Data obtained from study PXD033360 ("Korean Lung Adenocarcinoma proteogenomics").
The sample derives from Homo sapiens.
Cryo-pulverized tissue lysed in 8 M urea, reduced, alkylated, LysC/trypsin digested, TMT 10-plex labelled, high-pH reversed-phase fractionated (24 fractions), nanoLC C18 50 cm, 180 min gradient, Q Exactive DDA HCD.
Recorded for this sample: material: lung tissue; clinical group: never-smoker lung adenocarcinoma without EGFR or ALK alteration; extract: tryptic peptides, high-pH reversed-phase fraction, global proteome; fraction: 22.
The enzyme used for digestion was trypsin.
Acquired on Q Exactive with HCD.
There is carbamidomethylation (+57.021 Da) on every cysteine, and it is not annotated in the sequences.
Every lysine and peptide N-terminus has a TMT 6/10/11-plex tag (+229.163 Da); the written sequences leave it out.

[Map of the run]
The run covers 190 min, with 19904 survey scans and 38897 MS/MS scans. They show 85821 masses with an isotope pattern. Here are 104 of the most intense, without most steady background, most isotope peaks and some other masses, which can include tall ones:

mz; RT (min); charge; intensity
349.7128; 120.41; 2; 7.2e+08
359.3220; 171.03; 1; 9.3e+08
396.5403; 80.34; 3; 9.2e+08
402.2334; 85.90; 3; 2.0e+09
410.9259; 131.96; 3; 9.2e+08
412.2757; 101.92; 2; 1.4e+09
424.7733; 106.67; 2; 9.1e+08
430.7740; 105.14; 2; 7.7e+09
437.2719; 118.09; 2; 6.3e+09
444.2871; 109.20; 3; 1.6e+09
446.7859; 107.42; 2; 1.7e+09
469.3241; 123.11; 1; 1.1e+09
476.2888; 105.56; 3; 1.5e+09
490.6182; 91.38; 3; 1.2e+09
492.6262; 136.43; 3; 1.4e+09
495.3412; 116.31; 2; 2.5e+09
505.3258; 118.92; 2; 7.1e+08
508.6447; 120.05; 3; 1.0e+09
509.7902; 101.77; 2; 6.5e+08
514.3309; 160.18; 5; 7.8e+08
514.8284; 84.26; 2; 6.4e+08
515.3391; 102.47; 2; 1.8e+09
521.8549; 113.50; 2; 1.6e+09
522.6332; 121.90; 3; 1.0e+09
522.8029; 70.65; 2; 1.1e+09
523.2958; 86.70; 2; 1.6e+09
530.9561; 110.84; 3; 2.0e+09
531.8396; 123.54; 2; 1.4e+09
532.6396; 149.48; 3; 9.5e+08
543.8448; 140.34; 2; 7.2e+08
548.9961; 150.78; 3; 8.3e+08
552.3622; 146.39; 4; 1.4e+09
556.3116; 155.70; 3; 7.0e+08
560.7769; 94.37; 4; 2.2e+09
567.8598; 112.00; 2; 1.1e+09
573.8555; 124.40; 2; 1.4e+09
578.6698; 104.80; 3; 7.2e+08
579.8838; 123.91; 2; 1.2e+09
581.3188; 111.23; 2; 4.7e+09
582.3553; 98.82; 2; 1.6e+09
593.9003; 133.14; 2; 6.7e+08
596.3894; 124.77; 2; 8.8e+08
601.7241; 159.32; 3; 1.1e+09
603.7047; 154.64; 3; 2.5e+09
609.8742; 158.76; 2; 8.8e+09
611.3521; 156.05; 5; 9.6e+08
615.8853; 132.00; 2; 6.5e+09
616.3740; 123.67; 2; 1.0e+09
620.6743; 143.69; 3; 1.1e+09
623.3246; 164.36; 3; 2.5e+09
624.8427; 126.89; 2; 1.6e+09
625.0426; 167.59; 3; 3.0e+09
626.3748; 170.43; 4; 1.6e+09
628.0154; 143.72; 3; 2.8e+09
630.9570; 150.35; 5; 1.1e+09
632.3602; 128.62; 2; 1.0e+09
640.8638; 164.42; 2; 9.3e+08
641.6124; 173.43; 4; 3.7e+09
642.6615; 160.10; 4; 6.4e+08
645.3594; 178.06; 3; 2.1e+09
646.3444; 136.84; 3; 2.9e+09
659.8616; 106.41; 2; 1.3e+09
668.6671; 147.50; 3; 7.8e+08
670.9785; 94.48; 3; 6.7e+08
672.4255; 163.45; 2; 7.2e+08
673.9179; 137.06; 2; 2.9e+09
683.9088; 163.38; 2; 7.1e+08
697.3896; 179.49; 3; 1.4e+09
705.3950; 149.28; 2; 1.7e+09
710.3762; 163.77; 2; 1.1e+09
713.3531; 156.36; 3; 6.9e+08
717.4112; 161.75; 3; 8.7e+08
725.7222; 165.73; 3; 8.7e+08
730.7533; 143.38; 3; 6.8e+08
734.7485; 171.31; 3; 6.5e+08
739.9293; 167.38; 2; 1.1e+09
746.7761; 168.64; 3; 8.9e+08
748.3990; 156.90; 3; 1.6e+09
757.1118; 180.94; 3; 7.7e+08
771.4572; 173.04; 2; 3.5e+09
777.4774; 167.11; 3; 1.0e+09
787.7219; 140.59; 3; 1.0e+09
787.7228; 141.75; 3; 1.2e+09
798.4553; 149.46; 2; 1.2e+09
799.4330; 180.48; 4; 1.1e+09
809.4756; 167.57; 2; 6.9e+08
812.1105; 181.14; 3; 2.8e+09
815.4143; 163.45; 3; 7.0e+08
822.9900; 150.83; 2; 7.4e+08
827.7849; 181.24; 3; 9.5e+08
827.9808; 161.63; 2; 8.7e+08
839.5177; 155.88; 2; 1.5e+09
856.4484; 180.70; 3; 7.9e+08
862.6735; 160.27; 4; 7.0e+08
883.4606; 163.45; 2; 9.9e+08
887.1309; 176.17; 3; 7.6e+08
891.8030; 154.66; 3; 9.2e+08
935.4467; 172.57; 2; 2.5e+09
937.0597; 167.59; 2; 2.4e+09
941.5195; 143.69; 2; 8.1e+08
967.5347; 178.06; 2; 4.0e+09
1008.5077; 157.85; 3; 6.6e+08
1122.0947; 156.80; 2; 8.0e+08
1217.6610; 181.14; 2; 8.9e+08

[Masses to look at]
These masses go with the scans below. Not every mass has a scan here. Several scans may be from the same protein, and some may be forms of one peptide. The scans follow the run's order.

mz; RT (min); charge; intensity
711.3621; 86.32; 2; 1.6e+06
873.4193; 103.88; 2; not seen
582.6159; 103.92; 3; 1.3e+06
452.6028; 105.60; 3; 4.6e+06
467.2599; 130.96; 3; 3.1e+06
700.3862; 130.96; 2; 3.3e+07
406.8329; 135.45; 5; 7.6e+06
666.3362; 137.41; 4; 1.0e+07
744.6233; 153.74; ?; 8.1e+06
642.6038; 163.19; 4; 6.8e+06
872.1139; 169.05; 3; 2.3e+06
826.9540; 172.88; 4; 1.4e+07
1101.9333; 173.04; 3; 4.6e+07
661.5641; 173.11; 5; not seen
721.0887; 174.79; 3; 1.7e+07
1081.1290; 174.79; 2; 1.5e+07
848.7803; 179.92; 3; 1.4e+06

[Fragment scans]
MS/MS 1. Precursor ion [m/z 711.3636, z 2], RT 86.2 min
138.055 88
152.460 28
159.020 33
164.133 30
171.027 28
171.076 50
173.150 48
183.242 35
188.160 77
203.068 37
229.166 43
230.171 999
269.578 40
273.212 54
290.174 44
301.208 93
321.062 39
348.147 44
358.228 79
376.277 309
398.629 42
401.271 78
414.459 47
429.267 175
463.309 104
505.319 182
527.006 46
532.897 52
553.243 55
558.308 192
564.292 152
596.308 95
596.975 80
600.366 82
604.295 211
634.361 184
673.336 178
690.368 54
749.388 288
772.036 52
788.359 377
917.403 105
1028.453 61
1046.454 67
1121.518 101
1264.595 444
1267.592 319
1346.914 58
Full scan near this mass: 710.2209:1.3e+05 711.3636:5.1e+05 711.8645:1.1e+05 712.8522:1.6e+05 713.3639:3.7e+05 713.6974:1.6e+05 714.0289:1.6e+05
Matched peaks: y1 = 376.277, y2 = 505.319, y3 = 634.361, y4 = 749.388, y8 = 1121.518, b1 = 301.208, b2 = 358.228, b3 = 429.267, b4 = 558.308, b5 = 673.336, b6 = 788.359, b7 = 917.403, b8 = 1046.454, a1 = 273.212, a3 = 401.271, whole tag = 230.171
Leading candidate: AGAEDDEEK [high]
Protein: Zinc finger CCCH domain-containing protein 18 (ZC3H18, Q86VM9)

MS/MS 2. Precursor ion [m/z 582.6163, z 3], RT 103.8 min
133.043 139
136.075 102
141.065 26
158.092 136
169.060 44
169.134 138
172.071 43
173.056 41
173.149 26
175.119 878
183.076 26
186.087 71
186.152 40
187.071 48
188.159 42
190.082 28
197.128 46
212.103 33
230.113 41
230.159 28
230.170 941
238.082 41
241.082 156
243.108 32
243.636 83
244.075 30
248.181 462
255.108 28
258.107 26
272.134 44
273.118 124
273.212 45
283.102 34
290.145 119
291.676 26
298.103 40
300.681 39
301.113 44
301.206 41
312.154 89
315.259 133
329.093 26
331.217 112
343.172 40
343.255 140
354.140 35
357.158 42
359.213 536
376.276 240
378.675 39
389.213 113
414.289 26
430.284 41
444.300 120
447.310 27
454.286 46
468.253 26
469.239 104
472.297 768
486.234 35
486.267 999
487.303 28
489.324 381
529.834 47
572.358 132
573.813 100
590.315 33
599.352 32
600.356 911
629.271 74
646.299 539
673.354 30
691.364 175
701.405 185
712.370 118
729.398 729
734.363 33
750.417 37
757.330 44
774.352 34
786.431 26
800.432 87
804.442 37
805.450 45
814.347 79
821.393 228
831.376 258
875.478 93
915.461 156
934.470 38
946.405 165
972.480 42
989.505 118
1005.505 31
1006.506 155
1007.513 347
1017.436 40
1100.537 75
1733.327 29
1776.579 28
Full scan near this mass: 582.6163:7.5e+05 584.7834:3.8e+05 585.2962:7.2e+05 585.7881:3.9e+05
Matched peaks: y1 = 175.119, y2 = 290.145, y3 = 389.213, y4 = 486.267, y4++ = 243.636, y5 = 646.299, y6 = 774.352, y7 = 831.376, y8 = 946.405, y9 = 1017.436, b1 = 359.213, b2 = 472.297, b3 = 600.356, b4 = 729.398, b5 = 800.432, b6 = 915.461, b7 = 972.480, b8 = 1100.537, y1-NH3 = 158.092, y2-H2O = 272.134, y2-NH3 = 273.118, y4-H2O = 468.253, y4-NH3 = 469.239, y5-NH3 = 629.271, y6-NH3 = 757.330, y6-H2O++ = 378.675, y7-NH3 = 814.347, b2-H2O = 454.286, b4-NH3 = 712.370, a1 = 331.217, a2 = 444.300, a3 = 572.358, a4 = 701.405, internal PV-CO = 169.134, internal DG = 173.056, internal GQ = 186.087, internal AD = 187.071, internal PV = 197.128, internal QE-CO = 230.113, internal QE = 258.107, internal DGQ = 301.113, internal PVD = 312.154, internal CPV = 357.158, C(cam) immonium = 133.043, whole tag = 230.170
Leading candidate: ELQEADGQCPVDR [high]
Protein: Lysophosphatidic acid phosphatase type 6 (ACP6, Q9NPH0)

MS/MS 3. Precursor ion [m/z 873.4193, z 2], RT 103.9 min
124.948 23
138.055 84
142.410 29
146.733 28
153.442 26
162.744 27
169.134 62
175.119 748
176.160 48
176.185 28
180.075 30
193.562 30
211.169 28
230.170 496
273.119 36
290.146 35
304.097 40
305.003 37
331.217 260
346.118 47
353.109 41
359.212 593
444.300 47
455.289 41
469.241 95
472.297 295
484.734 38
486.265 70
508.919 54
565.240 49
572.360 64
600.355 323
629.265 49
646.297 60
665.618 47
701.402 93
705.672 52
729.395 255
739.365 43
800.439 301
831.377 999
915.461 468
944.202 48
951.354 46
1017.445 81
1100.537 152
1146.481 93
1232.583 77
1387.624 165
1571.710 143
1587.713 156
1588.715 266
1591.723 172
Same neutral mass as scan 2, in a different charge state and at about the same time. The peaks in common include scan 2's b6, b8, y1, y2, y4, y5, y7 and y9.
Matched peaks: y1 = 175.119, y2 = 290.146, y4 = 486.265, y5 = 646.297, y7 = 831.377, y9 = 1017.445, y10 = 1146.481, y12 = 1387.624, b1 = 359.212, b2 = 472.297, b3 = 600.355, b4 = 729.395, b5 = 800.439, b6 = 915.461, b8 = 1100.537, b12 = 1571.710, y2-NH3 = 273.119, y4-NH3 = 469.241, y5-NH3 = 629.265, a1 = 331.217, a2 = 444.300, a3 = 572.360, a4 = 701.402, internal GQC = 346.118, whole tag = 230.170
Leading candidate: ELQEADGQCPVDR [high]
Protein: Lysophosphatidic acid phosphatase type 6 (ACP6, Q9NPH0)

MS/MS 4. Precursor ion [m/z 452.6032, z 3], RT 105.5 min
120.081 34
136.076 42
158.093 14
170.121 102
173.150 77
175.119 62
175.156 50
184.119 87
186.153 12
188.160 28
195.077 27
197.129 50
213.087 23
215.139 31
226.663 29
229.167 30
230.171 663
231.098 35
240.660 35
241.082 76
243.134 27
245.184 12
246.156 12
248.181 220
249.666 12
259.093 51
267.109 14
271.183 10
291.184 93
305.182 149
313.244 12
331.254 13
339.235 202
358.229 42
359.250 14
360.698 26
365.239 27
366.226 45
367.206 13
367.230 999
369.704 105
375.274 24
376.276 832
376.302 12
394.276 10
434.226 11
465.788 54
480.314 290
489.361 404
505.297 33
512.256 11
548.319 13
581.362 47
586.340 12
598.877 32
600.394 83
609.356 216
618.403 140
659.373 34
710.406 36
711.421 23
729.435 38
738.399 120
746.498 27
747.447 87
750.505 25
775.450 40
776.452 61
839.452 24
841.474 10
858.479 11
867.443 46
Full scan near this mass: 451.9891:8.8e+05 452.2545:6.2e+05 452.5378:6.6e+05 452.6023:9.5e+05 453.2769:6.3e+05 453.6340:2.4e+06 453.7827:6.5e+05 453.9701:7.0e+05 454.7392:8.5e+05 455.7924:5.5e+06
Matched peaks: y1 = 376.276, y2 = 489.361, y2++ = 245.184, y3 = 618.403, y4 = 747.447, b1 = 367.230, b1++ = 184.119, b2 = 480.314, b2++ = 240.660, b3 = 609.356, b3++ = 305.182, b4 = 738.399, b4++ = 369.704, b5 = 867.443, b5++ = 434.226, y1-NH3 = 359.250, y3-H2O = 600.394, y4-H2O = 729.435, y5-H2O = 858.479, b4-H2O++ = 360.698, a1 = 339.235, a3 = 581.362, a4 = 710.406, a5 = 839.452, internal LE-CO = 215.139, internal EE-CO = 231.098, internal EE-H2O = 241.082, internal LE = 243.134, internal EE = 259.093, whole tag = 230.171
Leading candidate: HLEEELK [medium]

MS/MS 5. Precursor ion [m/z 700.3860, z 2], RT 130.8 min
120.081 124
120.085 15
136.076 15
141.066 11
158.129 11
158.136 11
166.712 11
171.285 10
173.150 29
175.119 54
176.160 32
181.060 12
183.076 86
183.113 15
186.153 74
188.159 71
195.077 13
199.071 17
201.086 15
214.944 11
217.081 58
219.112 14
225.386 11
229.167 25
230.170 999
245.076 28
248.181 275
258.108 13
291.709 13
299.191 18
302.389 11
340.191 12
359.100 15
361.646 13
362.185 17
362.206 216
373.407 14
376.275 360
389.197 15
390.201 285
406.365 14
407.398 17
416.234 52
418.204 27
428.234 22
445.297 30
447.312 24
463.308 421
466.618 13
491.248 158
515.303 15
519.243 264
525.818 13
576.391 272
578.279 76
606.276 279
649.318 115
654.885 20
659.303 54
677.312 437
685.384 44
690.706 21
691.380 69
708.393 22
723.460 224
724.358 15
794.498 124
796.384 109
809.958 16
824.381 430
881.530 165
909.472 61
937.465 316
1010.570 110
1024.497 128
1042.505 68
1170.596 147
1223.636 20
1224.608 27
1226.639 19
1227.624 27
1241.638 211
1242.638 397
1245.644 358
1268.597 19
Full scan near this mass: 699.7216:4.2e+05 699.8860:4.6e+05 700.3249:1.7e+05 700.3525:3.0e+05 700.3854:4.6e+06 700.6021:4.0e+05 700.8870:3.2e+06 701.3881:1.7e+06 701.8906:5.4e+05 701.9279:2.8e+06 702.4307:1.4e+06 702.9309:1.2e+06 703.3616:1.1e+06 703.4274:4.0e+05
Matched peaks: y1 = 376.275, y2 = 463.308, y3 = 576.391, y4 = 723.460, y5 = 794.498, y6 = 881.530, y7 = 1010.570, b1 = 390.201, b2 = 519.243, b3 = 606.276, b4 = 677.312, b5 = 824.381, b6 = 937.465, b7 = 1024.497, y2-H2O = 445.297, b4-H2O = 659.303, a1 = 362.206, a2 = 491.248, a3 = 578.279, a4 = 649.318, a5 = 796.384, a6 = 909.472, precursor-H2O++ = 691.380, internal ES-H2O = 199.071, internal ES = 217.081, internal AF = 219.112, F immonium = 120.081, whole tag = 230.170
Leading candidate: CESAFLSK [high]
Protein: Large ribosomal subunit protein eL24 (RPL24, P83731)

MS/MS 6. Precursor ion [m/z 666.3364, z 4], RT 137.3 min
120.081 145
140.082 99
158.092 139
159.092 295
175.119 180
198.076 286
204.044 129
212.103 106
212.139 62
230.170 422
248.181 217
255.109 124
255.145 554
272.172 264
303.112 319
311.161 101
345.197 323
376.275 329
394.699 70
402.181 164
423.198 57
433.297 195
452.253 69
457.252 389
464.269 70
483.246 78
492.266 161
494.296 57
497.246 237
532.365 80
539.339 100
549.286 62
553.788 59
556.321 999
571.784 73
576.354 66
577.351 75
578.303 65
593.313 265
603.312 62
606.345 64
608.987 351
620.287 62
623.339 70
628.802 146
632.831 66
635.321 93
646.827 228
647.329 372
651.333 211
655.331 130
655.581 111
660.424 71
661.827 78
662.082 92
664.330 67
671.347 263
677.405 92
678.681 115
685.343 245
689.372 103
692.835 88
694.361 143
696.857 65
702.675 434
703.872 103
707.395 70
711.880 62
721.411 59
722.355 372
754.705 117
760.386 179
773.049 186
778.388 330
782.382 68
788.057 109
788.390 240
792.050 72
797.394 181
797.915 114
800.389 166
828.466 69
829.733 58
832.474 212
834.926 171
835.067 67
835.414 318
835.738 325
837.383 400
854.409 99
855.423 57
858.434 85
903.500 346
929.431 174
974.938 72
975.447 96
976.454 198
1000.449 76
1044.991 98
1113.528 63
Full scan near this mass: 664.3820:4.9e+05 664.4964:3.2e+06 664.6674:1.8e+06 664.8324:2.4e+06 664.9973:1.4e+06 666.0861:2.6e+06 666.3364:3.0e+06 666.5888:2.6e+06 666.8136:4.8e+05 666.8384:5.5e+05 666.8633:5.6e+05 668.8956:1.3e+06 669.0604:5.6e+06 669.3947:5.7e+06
Matched peaks: y1 = 175.119, y2 = 272.172, y4 = 457.252, y5 = 556.321, y6 = 671.347, y7 = 800.389, y8 = 929.431, y10++ = 571.784, y11++ = 628.802, y12++ = 685.343, y13++ = 778.388, y14++ = 834.926, y15+++ = 608.987, y16+++ = 647.329, y19+++ = 773.049, b1 = 345.197, b2 = 492.266, b3 = 593.313, b4 = 722.355, b5 = 837.383, b6++ = 497.246, b7++ = 553.788, b8++ = 646.827, b10++ = 760.386, b12+++ = 578.303, b14+++ = 664.330, b15+++ = 702.675, b17+++ = 754.705, b18+++ = 797.394, y1-NH3 = 158.092, y2-NH3 = 255.145, y7-H2O = 782.382, y11-NH3++ = 620.287, b6-NH3 = 976.454, b9-H2O++ = 694.361, b12-NH3++ = 858.434, b15-NH3++ = 1044.991, a2 = 464.269, precursor-NH3++++ = 661.827, F immonium = 120.081, W immonium = 159.092, whole tag = 230.170, precursor-NH3++++ isotope = 662.082
Leading candidate: DFTEDRIWLNGREEDVGQPR with an M+1 precursor [high]
Protein: Diphosphomevalonate decarboxylase (MVD, P53602)

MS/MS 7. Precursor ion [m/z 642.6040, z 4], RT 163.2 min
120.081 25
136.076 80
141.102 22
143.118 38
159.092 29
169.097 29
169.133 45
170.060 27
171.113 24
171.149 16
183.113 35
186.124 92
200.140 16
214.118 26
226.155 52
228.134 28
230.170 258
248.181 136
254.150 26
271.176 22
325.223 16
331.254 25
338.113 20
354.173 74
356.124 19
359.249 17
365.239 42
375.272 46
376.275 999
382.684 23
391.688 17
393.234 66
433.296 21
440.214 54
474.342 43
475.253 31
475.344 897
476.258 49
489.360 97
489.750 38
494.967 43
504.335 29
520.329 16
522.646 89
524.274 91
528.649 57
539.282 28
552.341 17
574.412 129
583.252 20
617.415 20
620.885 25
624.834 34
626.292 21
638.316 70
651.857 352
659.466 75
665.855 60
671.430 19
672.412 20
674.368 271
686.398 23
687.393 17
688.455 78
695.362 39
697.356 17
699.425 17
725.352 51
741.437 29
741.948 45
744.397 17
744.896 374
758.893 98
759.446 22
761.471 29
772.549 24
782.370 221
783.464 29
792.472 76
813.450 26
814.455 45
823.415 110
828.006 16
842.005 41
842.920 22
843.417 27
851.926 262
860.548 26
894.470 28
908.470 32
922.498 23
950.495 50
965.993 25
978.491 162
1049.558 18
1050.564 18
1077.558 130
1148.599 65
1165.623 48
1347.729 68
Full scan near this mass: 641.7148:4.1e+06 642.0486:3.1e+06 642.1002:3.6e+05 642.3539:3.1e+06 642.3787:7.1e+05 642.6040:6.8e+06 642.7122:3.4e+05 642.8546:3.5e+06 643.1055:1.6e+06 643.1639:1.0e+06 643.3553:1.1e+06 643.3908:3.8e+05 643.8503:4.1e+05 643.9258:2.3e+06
Matched peaks: y1 = 376.275, y2 = 475.344, y3 = 574.412, y4 = 688.455, b1 = 393.234, b2 = 524.274, b3 = 638.316, b4 = 725.352, b5 = 782.370, b7 = 978.491, b8 = 1077.558, b9 = 1148.599, y1-NH3 = 359.249, y4-NH3 = 671.430, a1 = 365.239, a4 = 697.356, a7 = 950.495, a8 = 1049.558, internal VA-CO = 143.118, internal VA = 171.113, internal NV-CO = 186.124, internal LN-CO = 200.140, internal NV = 214.118, internal LN = 228.134, internal GPV = 254.150, Y immonium = 136.076, W immonium = 159.092, whole tag = 230.170, a8 isotope = 1050.564
Leading candidate: YMNSGPVVAM[+15.9949]VWEGLNVVK [fairly high]
Protein: Nucleoside diphosphate kinase B (NME2, P22392) (or a close relative)

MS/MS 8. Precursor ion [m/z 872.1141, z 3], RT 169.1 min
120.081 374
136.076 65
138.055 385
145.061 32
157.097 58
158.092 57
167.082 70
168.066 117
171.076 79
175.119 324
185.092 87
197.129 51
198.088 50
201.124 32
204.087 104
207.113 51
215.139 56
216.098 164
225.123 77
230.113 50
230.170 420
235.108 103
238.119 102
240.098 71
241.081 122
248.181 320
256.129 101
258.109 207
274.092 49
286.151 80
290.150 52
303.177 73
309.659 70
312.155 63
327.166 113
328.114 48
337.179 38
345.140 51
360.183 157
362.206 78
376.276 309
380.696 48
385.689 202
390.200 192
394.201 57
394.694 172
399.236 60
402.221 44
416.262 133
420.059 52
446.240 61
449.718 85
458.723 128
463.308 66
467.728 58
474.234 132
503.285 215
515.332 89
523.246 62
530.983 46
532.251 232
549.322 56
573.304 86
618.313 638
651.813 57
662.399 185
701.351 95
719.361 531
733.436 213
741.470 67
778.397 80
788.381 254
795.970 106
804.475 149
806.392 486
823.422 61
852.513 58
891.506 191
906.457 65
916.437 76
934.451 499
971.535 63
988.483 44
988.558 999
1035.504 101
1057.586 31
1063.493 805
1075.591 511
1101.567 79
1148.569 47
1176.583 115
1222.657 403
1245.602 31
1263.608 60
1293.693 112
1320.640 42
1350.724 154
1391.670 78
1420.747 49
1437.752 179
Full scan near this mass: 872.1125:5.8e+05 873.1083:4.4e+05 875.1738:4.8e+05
Matched peaks: y1 = 175.119, y2 = 303.177, y3 = 416.262, y4 = 515.332, y5 = 662.399, y6 = 733.436, y7 = 804.475, y8 = 891.506, y9 = 988.558, y10 = 1075.591, y11 = 1222.657, y12 = 1293.693, y13 = 1350.724, y14 = 1437.752, b1 = 390.200, b2 = 503.285, b3 = 618.313, b4 = 719.361, b5 = 806.392, b6 = 934.451, b7 = 1063.493, b8 = 1176.583, b9 = 1263.608, b10 = 1320.640, b11 = 1391.670, y1-NH3 = 158.092, y2-NH3 = 286.151, y3-NH3 = 399.236, y9-NH3 = 971.535, y10-H2O = 1057.586, b4-H2O = 701.351, b5-H2O = 788.381, b6-H2O = 916.437, b9-H2O = 1245.602, a1 = 362.206, a5 = 778.397, a6 = 906.457, a7 = 1035.504, internal SG = 145.061, internal SP-CO = 157.097, internal SP-H2O = 167.082, internal SP = 185.092, internal SQ-H2O = 198.088, internal LS = 201.124, internal FS-CO = 207.113, internal SQ = 216.098, internal SAA = 230.113, internal FS = 235.108, internal PSA-H2O = 238.119, internal QE-H2O = 240.098, internal PSA = 256.129, internal QE = 258.109, internal AAF = 290.150, internal PSAA = 327.166, internal SQE = 345.140, internal PSAAF = 474.234, internal PSAAFV = 573.304, F immonium = 120.081, whole tag = 230.170
Leading candidate: CLDTSQELSGAFSPSAAFVLQR with an M+1 precursor [high]
Protein: Fibronectin type III domain-containing protein 3B (FNDC3B, Q53EP0)

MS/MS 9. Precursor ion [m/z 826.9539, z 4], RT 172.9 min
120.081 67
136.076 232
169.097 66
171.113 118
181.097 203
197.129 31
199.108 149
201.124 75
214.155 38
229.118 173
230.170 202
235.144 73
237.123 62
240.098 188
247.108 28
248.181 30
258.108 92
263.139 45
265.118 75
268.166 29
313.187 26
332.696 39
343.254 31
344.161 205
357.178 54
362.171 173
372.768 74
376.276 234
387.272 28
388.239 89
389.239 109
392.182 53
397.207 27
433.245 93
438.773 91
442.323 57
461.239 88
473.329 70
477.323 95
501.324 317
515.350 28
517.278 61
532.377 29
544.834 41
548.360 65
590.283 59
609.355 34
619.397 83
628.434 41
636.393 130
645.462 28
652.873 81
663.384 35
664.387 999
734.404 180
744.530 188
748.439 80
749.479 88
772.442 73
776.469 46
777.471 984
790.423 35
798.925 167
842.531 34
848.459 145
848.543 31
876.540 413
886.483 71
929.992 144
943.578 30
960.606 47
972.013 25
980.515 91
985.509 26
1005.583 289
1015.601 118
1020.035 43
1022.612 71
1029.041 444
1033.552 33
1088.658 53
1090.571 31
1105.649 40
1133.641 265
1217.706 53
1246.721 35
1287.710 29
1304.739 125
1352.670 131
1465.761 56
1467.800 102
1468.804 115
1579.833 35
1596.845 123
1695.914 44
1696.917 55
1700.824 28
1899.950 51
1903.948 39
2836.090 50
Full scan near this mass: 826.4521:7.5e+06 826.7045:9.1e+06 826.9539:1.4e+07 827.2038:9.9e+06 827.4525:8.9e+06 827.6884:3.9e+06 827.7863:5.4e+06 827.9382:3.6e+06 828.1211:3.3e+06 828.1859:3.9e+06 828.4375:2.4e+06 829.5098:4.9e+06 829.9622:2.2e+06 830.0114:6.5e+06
Matched peaks: y1 = 376.276, y2 = 532.377, y3 = 645.462, y4 = 744.530, y4++ = 372.768, y6 = 960.606, y7 = 1088.658, y7++ = 544.834, y8 = 1217.706, y8++ = 609.355, y9 = 1304.739, y9++ = 652.873, y10 = 1467.800, y10++ = 734.404, y11 = 1596.845, y11++ = 798.925, y12 = 1695.914, y12++ = 848.459, y13++ = 929.992, y14++ = 980.515, y15++ = 1029.041, b2 = 388.239, b3 = 501.324, b4 = 664.387, b5 = 777.471, b6 = 876.540, b7 = 1005.583, b8 = 1133.641, b9 = 1246.721, y2-NH3 = 515.350, y3-NH3 = 628.434, y5-NH3 = 842.531, y6-NH3 = 943.578, y9-NH3 = 1287.710, y15-H2O++ = 1020.035, a3 = 473.329, a4 = 636.393, a5 = 749.479, a6 = 848.543, a8 = 1105.649, internal PT-CO = 171.113, internal PT-H2O = 181.097, internal PT = 199.108, internal VE-CO = 201.124, internal VE = 229.118, internal YV-CO = 235.144, internal TY-CO = 237.123, internal EQ-H2O = 240.098, internal TY-H2O = 247.108, internal EQ = 258.108, internal YV = 263.139, internal TY = 265.118, internal PTY-H2O = 344.161, internal VEQ = 357.178, internal PTY = 362.171, internal YVE = 392.182, internal PTYV = 461.239, internal PTYVE = 590.283, Y immonium = 136.076, whole tag = 230.170, y10 isotope = 1468.804, y12 isotope = 1696.917
Leading candidate: GTLYIVEQIPTYVEYSEQTDVLRK with an M+2 precursor [high]
Protein: Phospholipase B-like 1 (PLBD1, Q6P4A8)

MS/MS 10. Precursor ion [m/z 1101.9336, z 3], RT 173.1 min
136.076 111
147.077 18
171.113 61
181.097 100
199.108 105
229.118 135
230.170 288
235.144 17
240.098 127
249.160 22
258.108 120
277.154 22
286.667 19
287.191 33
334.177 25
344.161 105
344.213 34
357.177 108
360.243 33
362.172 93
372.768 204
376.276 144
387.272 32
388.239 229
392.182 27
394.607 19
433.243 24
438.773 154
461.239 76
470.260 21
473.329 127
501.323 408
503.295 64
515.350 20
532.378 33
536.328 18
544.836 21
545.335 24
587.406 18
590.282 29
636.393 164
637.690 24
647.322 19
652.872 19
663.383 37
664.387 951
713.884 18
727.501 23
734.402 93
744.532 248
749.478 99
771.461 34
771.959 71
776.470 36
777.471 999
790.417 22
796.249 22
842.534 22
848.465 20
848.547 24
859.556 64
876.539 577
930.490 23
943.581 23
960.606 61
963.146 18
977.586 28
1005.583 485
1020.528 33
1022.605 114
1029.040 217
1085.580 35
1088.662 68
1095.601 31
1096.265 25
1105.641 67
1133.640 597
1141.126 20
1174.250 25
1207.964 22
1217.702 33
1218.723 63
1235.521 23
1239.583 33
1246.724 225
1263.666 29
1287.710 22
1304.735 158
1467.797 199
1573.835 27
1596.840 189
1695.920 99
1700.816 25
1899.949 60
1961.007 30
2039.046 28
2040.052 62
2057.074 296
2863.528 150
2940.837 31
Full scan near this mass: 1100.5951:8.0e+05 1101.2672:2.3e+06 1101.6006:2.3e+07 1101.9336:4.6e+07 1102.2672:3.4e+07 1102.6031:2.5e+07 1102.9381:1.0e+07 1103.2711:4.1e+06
Matched peaks: y1 = 376.276, y2 = 532.378, y4 = 744.532, y4++ = 372.768, y5 = 859.556, y6 = 960.606, y7 = 1088.662, y7++ = 544.836, y8 = 1217.702, y9 = 1304.735, y9++ = 652.872, y10 = 1467.797, y10++ = 734.402, y11 = 1596.840, y12 = 1695.920, y12++ = 848.465, y15 = 2057.074, y15++ = 1029.040, y16++ = 1085.580, y19++ = 1263.666, b1 = 287.191, b2 = 388.239, b3 = 501.323, b4 = 664.387, b5 = 777.471, b6 = 876.539, b7 = 1005.583, b8 = 1133.640, b9 = 1246.724, y2-NH3 = 515.350, y4-NH3 = 727.501, y5-NH3 = 842.534, y6-NH3 = 943.581, y9-NH3 = 1287.710, y11-NH3++ = 790.417, y15-H2O = 2039.046, y15-NH3 = 2040.052, y15-NH3++ = 1020.528, a2 = 360.243, a3 = 473.329, a4 = 636.393, a5 = 749.478, a6 = 848.547, a7 = 977.586, a8 = 1105.641, a9 = 1218.723, precursor-H2O+++ = 1095.601, internal PT-CO = 171.113, internal PT-H2O = 181.097, internal PT = 199.108, internal VE = 229.118, internal EQ-H2O = 240.098, internal LY-CO = 249.160, internal EQ = 258.108, internal LY = 277.154, internal PTY-H2O = 344.161, internal VEQ = 357.177, internal PTY = 362.172, internal YVE = 392.182, internal PTYV = 461.239, internal IVEQ = 470.260, internal PTYVE = 590.282, Y immonium = 136.076, whole tag = 230.170, y7++ isotope = 545.335
Leading candidate: GTLYIVEQIPTYVEYSEQTDVLRK with an M+1 precursor [high]
Protein: Phospholipase B-like 1 (PLBD1, Q6P4A8)

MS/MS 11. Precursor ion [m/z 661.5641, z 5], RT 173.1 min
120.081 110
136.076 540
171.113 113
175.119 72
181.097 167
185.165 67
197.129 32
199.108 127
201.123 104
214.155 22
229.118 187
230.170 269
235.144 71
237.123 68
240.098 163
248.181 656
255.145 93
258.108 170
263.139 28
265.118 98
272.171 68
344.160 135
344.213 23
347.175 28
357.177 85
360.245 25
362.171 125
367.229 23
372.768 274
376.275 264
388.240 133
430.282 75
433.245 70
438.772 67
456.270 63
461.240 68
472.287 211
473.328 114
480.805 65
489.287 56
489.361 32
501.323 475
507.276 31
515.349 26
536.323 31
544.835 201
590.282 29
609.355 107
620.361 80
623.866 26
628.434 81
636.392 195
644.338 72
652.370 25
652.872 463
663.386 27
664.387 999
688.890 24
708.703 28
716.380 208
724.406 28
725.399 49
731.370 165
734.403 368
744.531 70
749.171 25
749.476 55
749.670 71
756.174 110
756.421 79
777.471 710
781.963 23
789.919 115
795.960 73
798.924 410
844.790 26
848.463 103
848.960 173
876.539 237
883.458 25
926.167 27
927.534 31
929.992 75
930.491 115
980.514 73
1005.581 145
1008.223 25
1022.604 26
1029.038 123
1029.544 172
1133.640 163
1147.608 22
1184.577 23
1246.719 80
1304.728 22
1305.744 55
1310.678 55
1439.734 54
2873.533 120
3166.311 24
Matched peaks: y1 = 376.275, y4 = 744.531, y4++ = 372.768, y5++ = 430.282, y6++ = 480.805, y7++ = 544.835, y8++ = 609.355, y9 = 1304.728, y9++ = 652.872, y10++ = 734.403, y11++ = 798.924, y12++ = 848.463, y13++ = 929.992, y14++ = 980.514, y15++ = 1029.038, b2 = 388.240, b3 = 501.323, b4 = 664.387, b5 = 777.471, b6 = 876.539, b7 = 1005.581, b8 = 1133.640, b9 = 1246.719, y2-NH3 = 515.349, y3-NH3 = 628.434, y6-NH3++ = 472.287, y7-NH3++ = 536.323, y10-H2O++ = 725.399, y11-H2O++ = 789.919, a2 = 360.245, a3 = 473.328, a4 = 636.392, a5 = 749.476, internal PT-CO = 171.113, internal PT-H2O = 181.097, internal PT = 199.108, internal VE-CO = 201.123, internal VE = 229.118, internal YV-CO = 235.144, internal TY-CO = 237.123, internal EQ-H2O = 240.098, internal EQ = 258.108, internal YV = 263.139, internal TY = 265.118, internal PTY-H2O = 344.160, internal VEQ = 357.177, internal PTY = 362.171, internal PTYV = 461.240, internal PTYVE = 590.282, Y immonium = 136.076, whole tag = 230.170, y12++ isotope = 848.960, y13++ isotope = 930.491, y15++ isotope = 1029.544
Leading candidate: GTLYIVEQIPTYVEYSEQTDVLRK with an M+1 precursor [high]
Protein: Phospholipase B-like 1 (PLBD1, Q6P4A8)

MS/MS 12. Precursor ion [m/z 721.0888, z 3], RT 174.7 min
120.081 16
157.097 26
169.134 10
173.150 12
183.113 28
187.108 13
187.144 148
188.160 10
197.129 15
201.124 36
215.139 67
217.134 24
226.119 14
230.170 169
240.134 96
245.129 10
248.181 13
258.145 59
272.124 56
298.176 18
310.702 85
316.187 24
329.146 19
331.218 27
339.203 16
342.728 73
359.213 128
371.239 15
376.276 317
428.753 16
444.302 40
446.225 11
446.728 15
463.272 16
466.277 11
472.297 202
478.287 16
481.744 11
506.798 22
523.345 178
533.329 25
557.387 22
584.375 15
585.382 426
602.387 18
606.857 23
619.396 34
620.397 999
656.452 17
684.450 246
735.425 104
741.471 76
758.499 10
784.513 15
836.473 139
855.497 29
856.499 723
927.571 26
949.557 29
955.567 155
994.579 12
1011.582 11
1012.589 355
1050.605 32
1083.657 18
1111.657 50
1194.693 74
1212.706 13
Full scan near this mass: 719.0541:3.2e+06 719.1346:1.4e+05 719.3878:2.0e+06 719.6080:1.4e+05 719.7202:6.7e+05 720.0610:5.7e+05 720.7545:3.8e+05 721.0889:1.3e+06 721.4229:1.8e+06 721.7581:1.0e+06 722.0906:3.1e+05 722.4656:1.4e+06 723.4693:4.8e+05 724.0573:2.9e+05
Matched peaks: y1 = 376.276, y2 = 523.345, y3 = 620.397, y3++ = 310.702, y4 = 735.425, y5 = 836.473, y6 = 949.557, y7 = 1050.605, b1 = 359.213, b2 = 472.297, b3 = 585.382, b4 = 684.450, b5 = 741.471, b6 = 856.499, b7 = 955.567, b8 = 1012.589, b9 = 1111.657, b10 = 1212.706, y3-H2O = 602.387, y6-H2O++ = 466.277, b8-H2O = 994.579, b10-H2O = 1194.693, a1 = 331.218, a2 = 444.302, a3 = 557.387, a4 = 656.452, a7 = 927.571, a9 = 1083.657, internal VG = 157.097, internal VT-H2O = 183.113, internal TI-CO = 187.144, internal TI-H2O = 197.129, internal VT = 201.124, internal TI = 215.139, internal PF-CO = 217.134, internal GVT-H2O = 240.134, internal PF = 245.129, internal GVT = 258.145, internal VGD = 272.124, internal TIT-H2O = 298.176, internal TIT = 316.187, internal GDVG = 329.146, F immonium = 120.081, whole tag = 230.170
Leading candidate: EILVGDVGVTITDPFK [high]
Protein: Destrin (DSTN, P60981)

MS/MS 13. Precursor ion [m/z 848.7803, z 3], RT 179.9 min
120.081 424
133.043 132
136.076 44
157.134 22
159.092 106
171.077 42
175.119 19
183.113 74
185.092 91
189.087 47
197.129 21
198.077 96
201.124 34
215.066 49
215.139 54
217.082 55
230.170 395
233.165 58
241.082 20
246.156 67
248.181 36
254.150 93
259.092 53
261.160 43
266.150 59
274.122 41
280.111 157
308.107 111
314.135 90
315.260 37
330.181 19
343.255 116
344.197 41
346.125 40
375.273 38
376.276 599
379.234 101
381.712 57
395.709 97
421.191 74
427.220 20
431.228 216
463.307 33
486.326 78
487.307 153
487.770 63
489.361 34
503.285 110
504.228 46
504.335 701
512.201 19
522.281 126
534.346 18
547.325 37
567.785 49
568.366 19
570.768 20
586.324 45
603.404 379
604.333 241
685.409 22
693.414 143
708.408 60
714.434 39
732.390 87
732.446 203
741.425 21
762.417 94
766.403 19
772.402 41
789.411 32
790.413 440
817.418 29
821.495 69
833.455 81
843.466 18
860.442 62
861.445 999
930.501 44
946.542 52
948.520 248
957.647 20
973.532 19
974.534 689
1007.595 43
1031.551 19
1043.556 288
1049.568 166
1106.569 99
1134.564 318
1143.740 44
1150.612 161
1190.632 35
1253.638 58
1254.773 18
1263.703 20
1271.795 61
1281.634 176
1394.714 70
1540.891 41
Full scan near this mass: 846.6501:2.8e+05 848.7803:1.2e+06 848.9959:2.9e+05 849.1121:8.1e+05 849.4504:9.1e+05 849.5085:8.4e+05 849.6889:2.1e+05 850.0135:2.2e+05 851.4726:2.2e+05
Matched peaks: y1 = 376.276, y2 = 504.335, y3 = 603.404, y4 = 732.446, y6 = 948.520, y7 = 1049.568, y8 = 1150.612, y9 = 1263.703, b1 = 343.255, b2 = 503.285, b3 = 604.333, b4 = 790.413, b5 = 861.445, b6 = 974.534, b7 = 1134.564, b8 = 1281.634, b9 = 1394.714, y2-H2O = 486.326, y2-NH3 = 487.307, y4-H2O = 714.434, y7-H2O = 1031.551, b3-H2O = 586.324, b4-H2O = 772.402, a1 = 315.260, a4 = 762.417, a5 = 833.455, a6 = 946.542, a7 = 1106.569, a8 = 1253.638, internal TS-H2O = 171.077, internal TS = 189.087, internal LT-H2O = 197.129, internal LT = 215.139, internal SE = 217.082, internal FL-CO = 233.165, internal EE-H2O = 241.082, internal EE = 259.092, internal FL = 261.160, internal IC = 274.122, internal CF-CO = 280.111, internal CF = 308.107, internal SEE = 346.125, internal ICF = 421.191, F immonium = 120.081, C(cam) immonium = 133.043, W immonium = 159.092, whole tag = 230.170
Leading candidate: LCTWAICFLTTSEEVQK [high]
Protein: Cytochrome P450 20A1 (CYP20A1, Q6UW02)

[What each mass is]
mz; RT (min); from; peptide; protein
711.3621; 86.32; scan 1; AGAEDDEEK; ZC3H18
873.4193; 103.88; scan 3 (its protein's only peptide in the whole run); ELQEADGQCPVDR; ACP6 (rests on one peptide)
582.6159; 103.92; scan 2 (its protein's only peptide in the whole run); ELQEADGQCPVDR; ACP6 (rests on one peptide)
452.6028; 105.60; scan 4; HLEEELK (uncertain); -
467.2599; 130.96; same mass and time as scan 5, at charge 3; CESAFLSK; RPL24
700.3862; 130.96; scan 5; CESAFLSK; RPL24
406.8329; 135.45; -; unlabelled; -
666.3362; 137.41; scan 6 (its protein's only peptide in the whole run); DFTEDRIWLNGREEDVGQPR with an M+1 precursor; MVD (rests on one peptide)
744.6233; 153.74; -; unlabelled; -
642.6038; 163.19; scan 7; YMNSGPVVAM[+15.9949]VWEGLNVVK; NME2 (or a close relative)
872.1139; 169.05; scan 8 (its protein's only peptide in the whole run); CLDTSQELSGAFSPSAAFVLQR with an M+1 precursor; FNDC3B (rests on one peptide)
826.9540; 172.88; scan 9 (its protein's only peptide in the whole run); GTLYIVEQIPTYVEYSEQTDVLRK with an M+2 precursor; PLBD1 (rests on one peptide)
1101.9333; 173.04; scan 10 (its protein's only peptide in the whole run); GTLYIVEQIPTYVEYSEQTDVLRK with an M+1 precursor; PLBD1 (rests on one peptide)
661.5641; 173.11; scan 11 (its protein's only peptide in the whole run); GTLYIVEQIPTYVEYSEQTDVLRK with an M+1 precursor; PLBD1 (rests on one peptide)
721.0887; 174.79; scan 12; EILVGDVGVTITDPFK; DSTN
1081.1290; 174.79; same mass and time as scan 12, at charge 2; EILVGDVGVTITDPFK; DSTN
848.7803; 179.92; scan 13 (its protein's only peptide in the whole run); LCTWAICFLTTSEEVQK; CYP20A1 (rests on one peptide)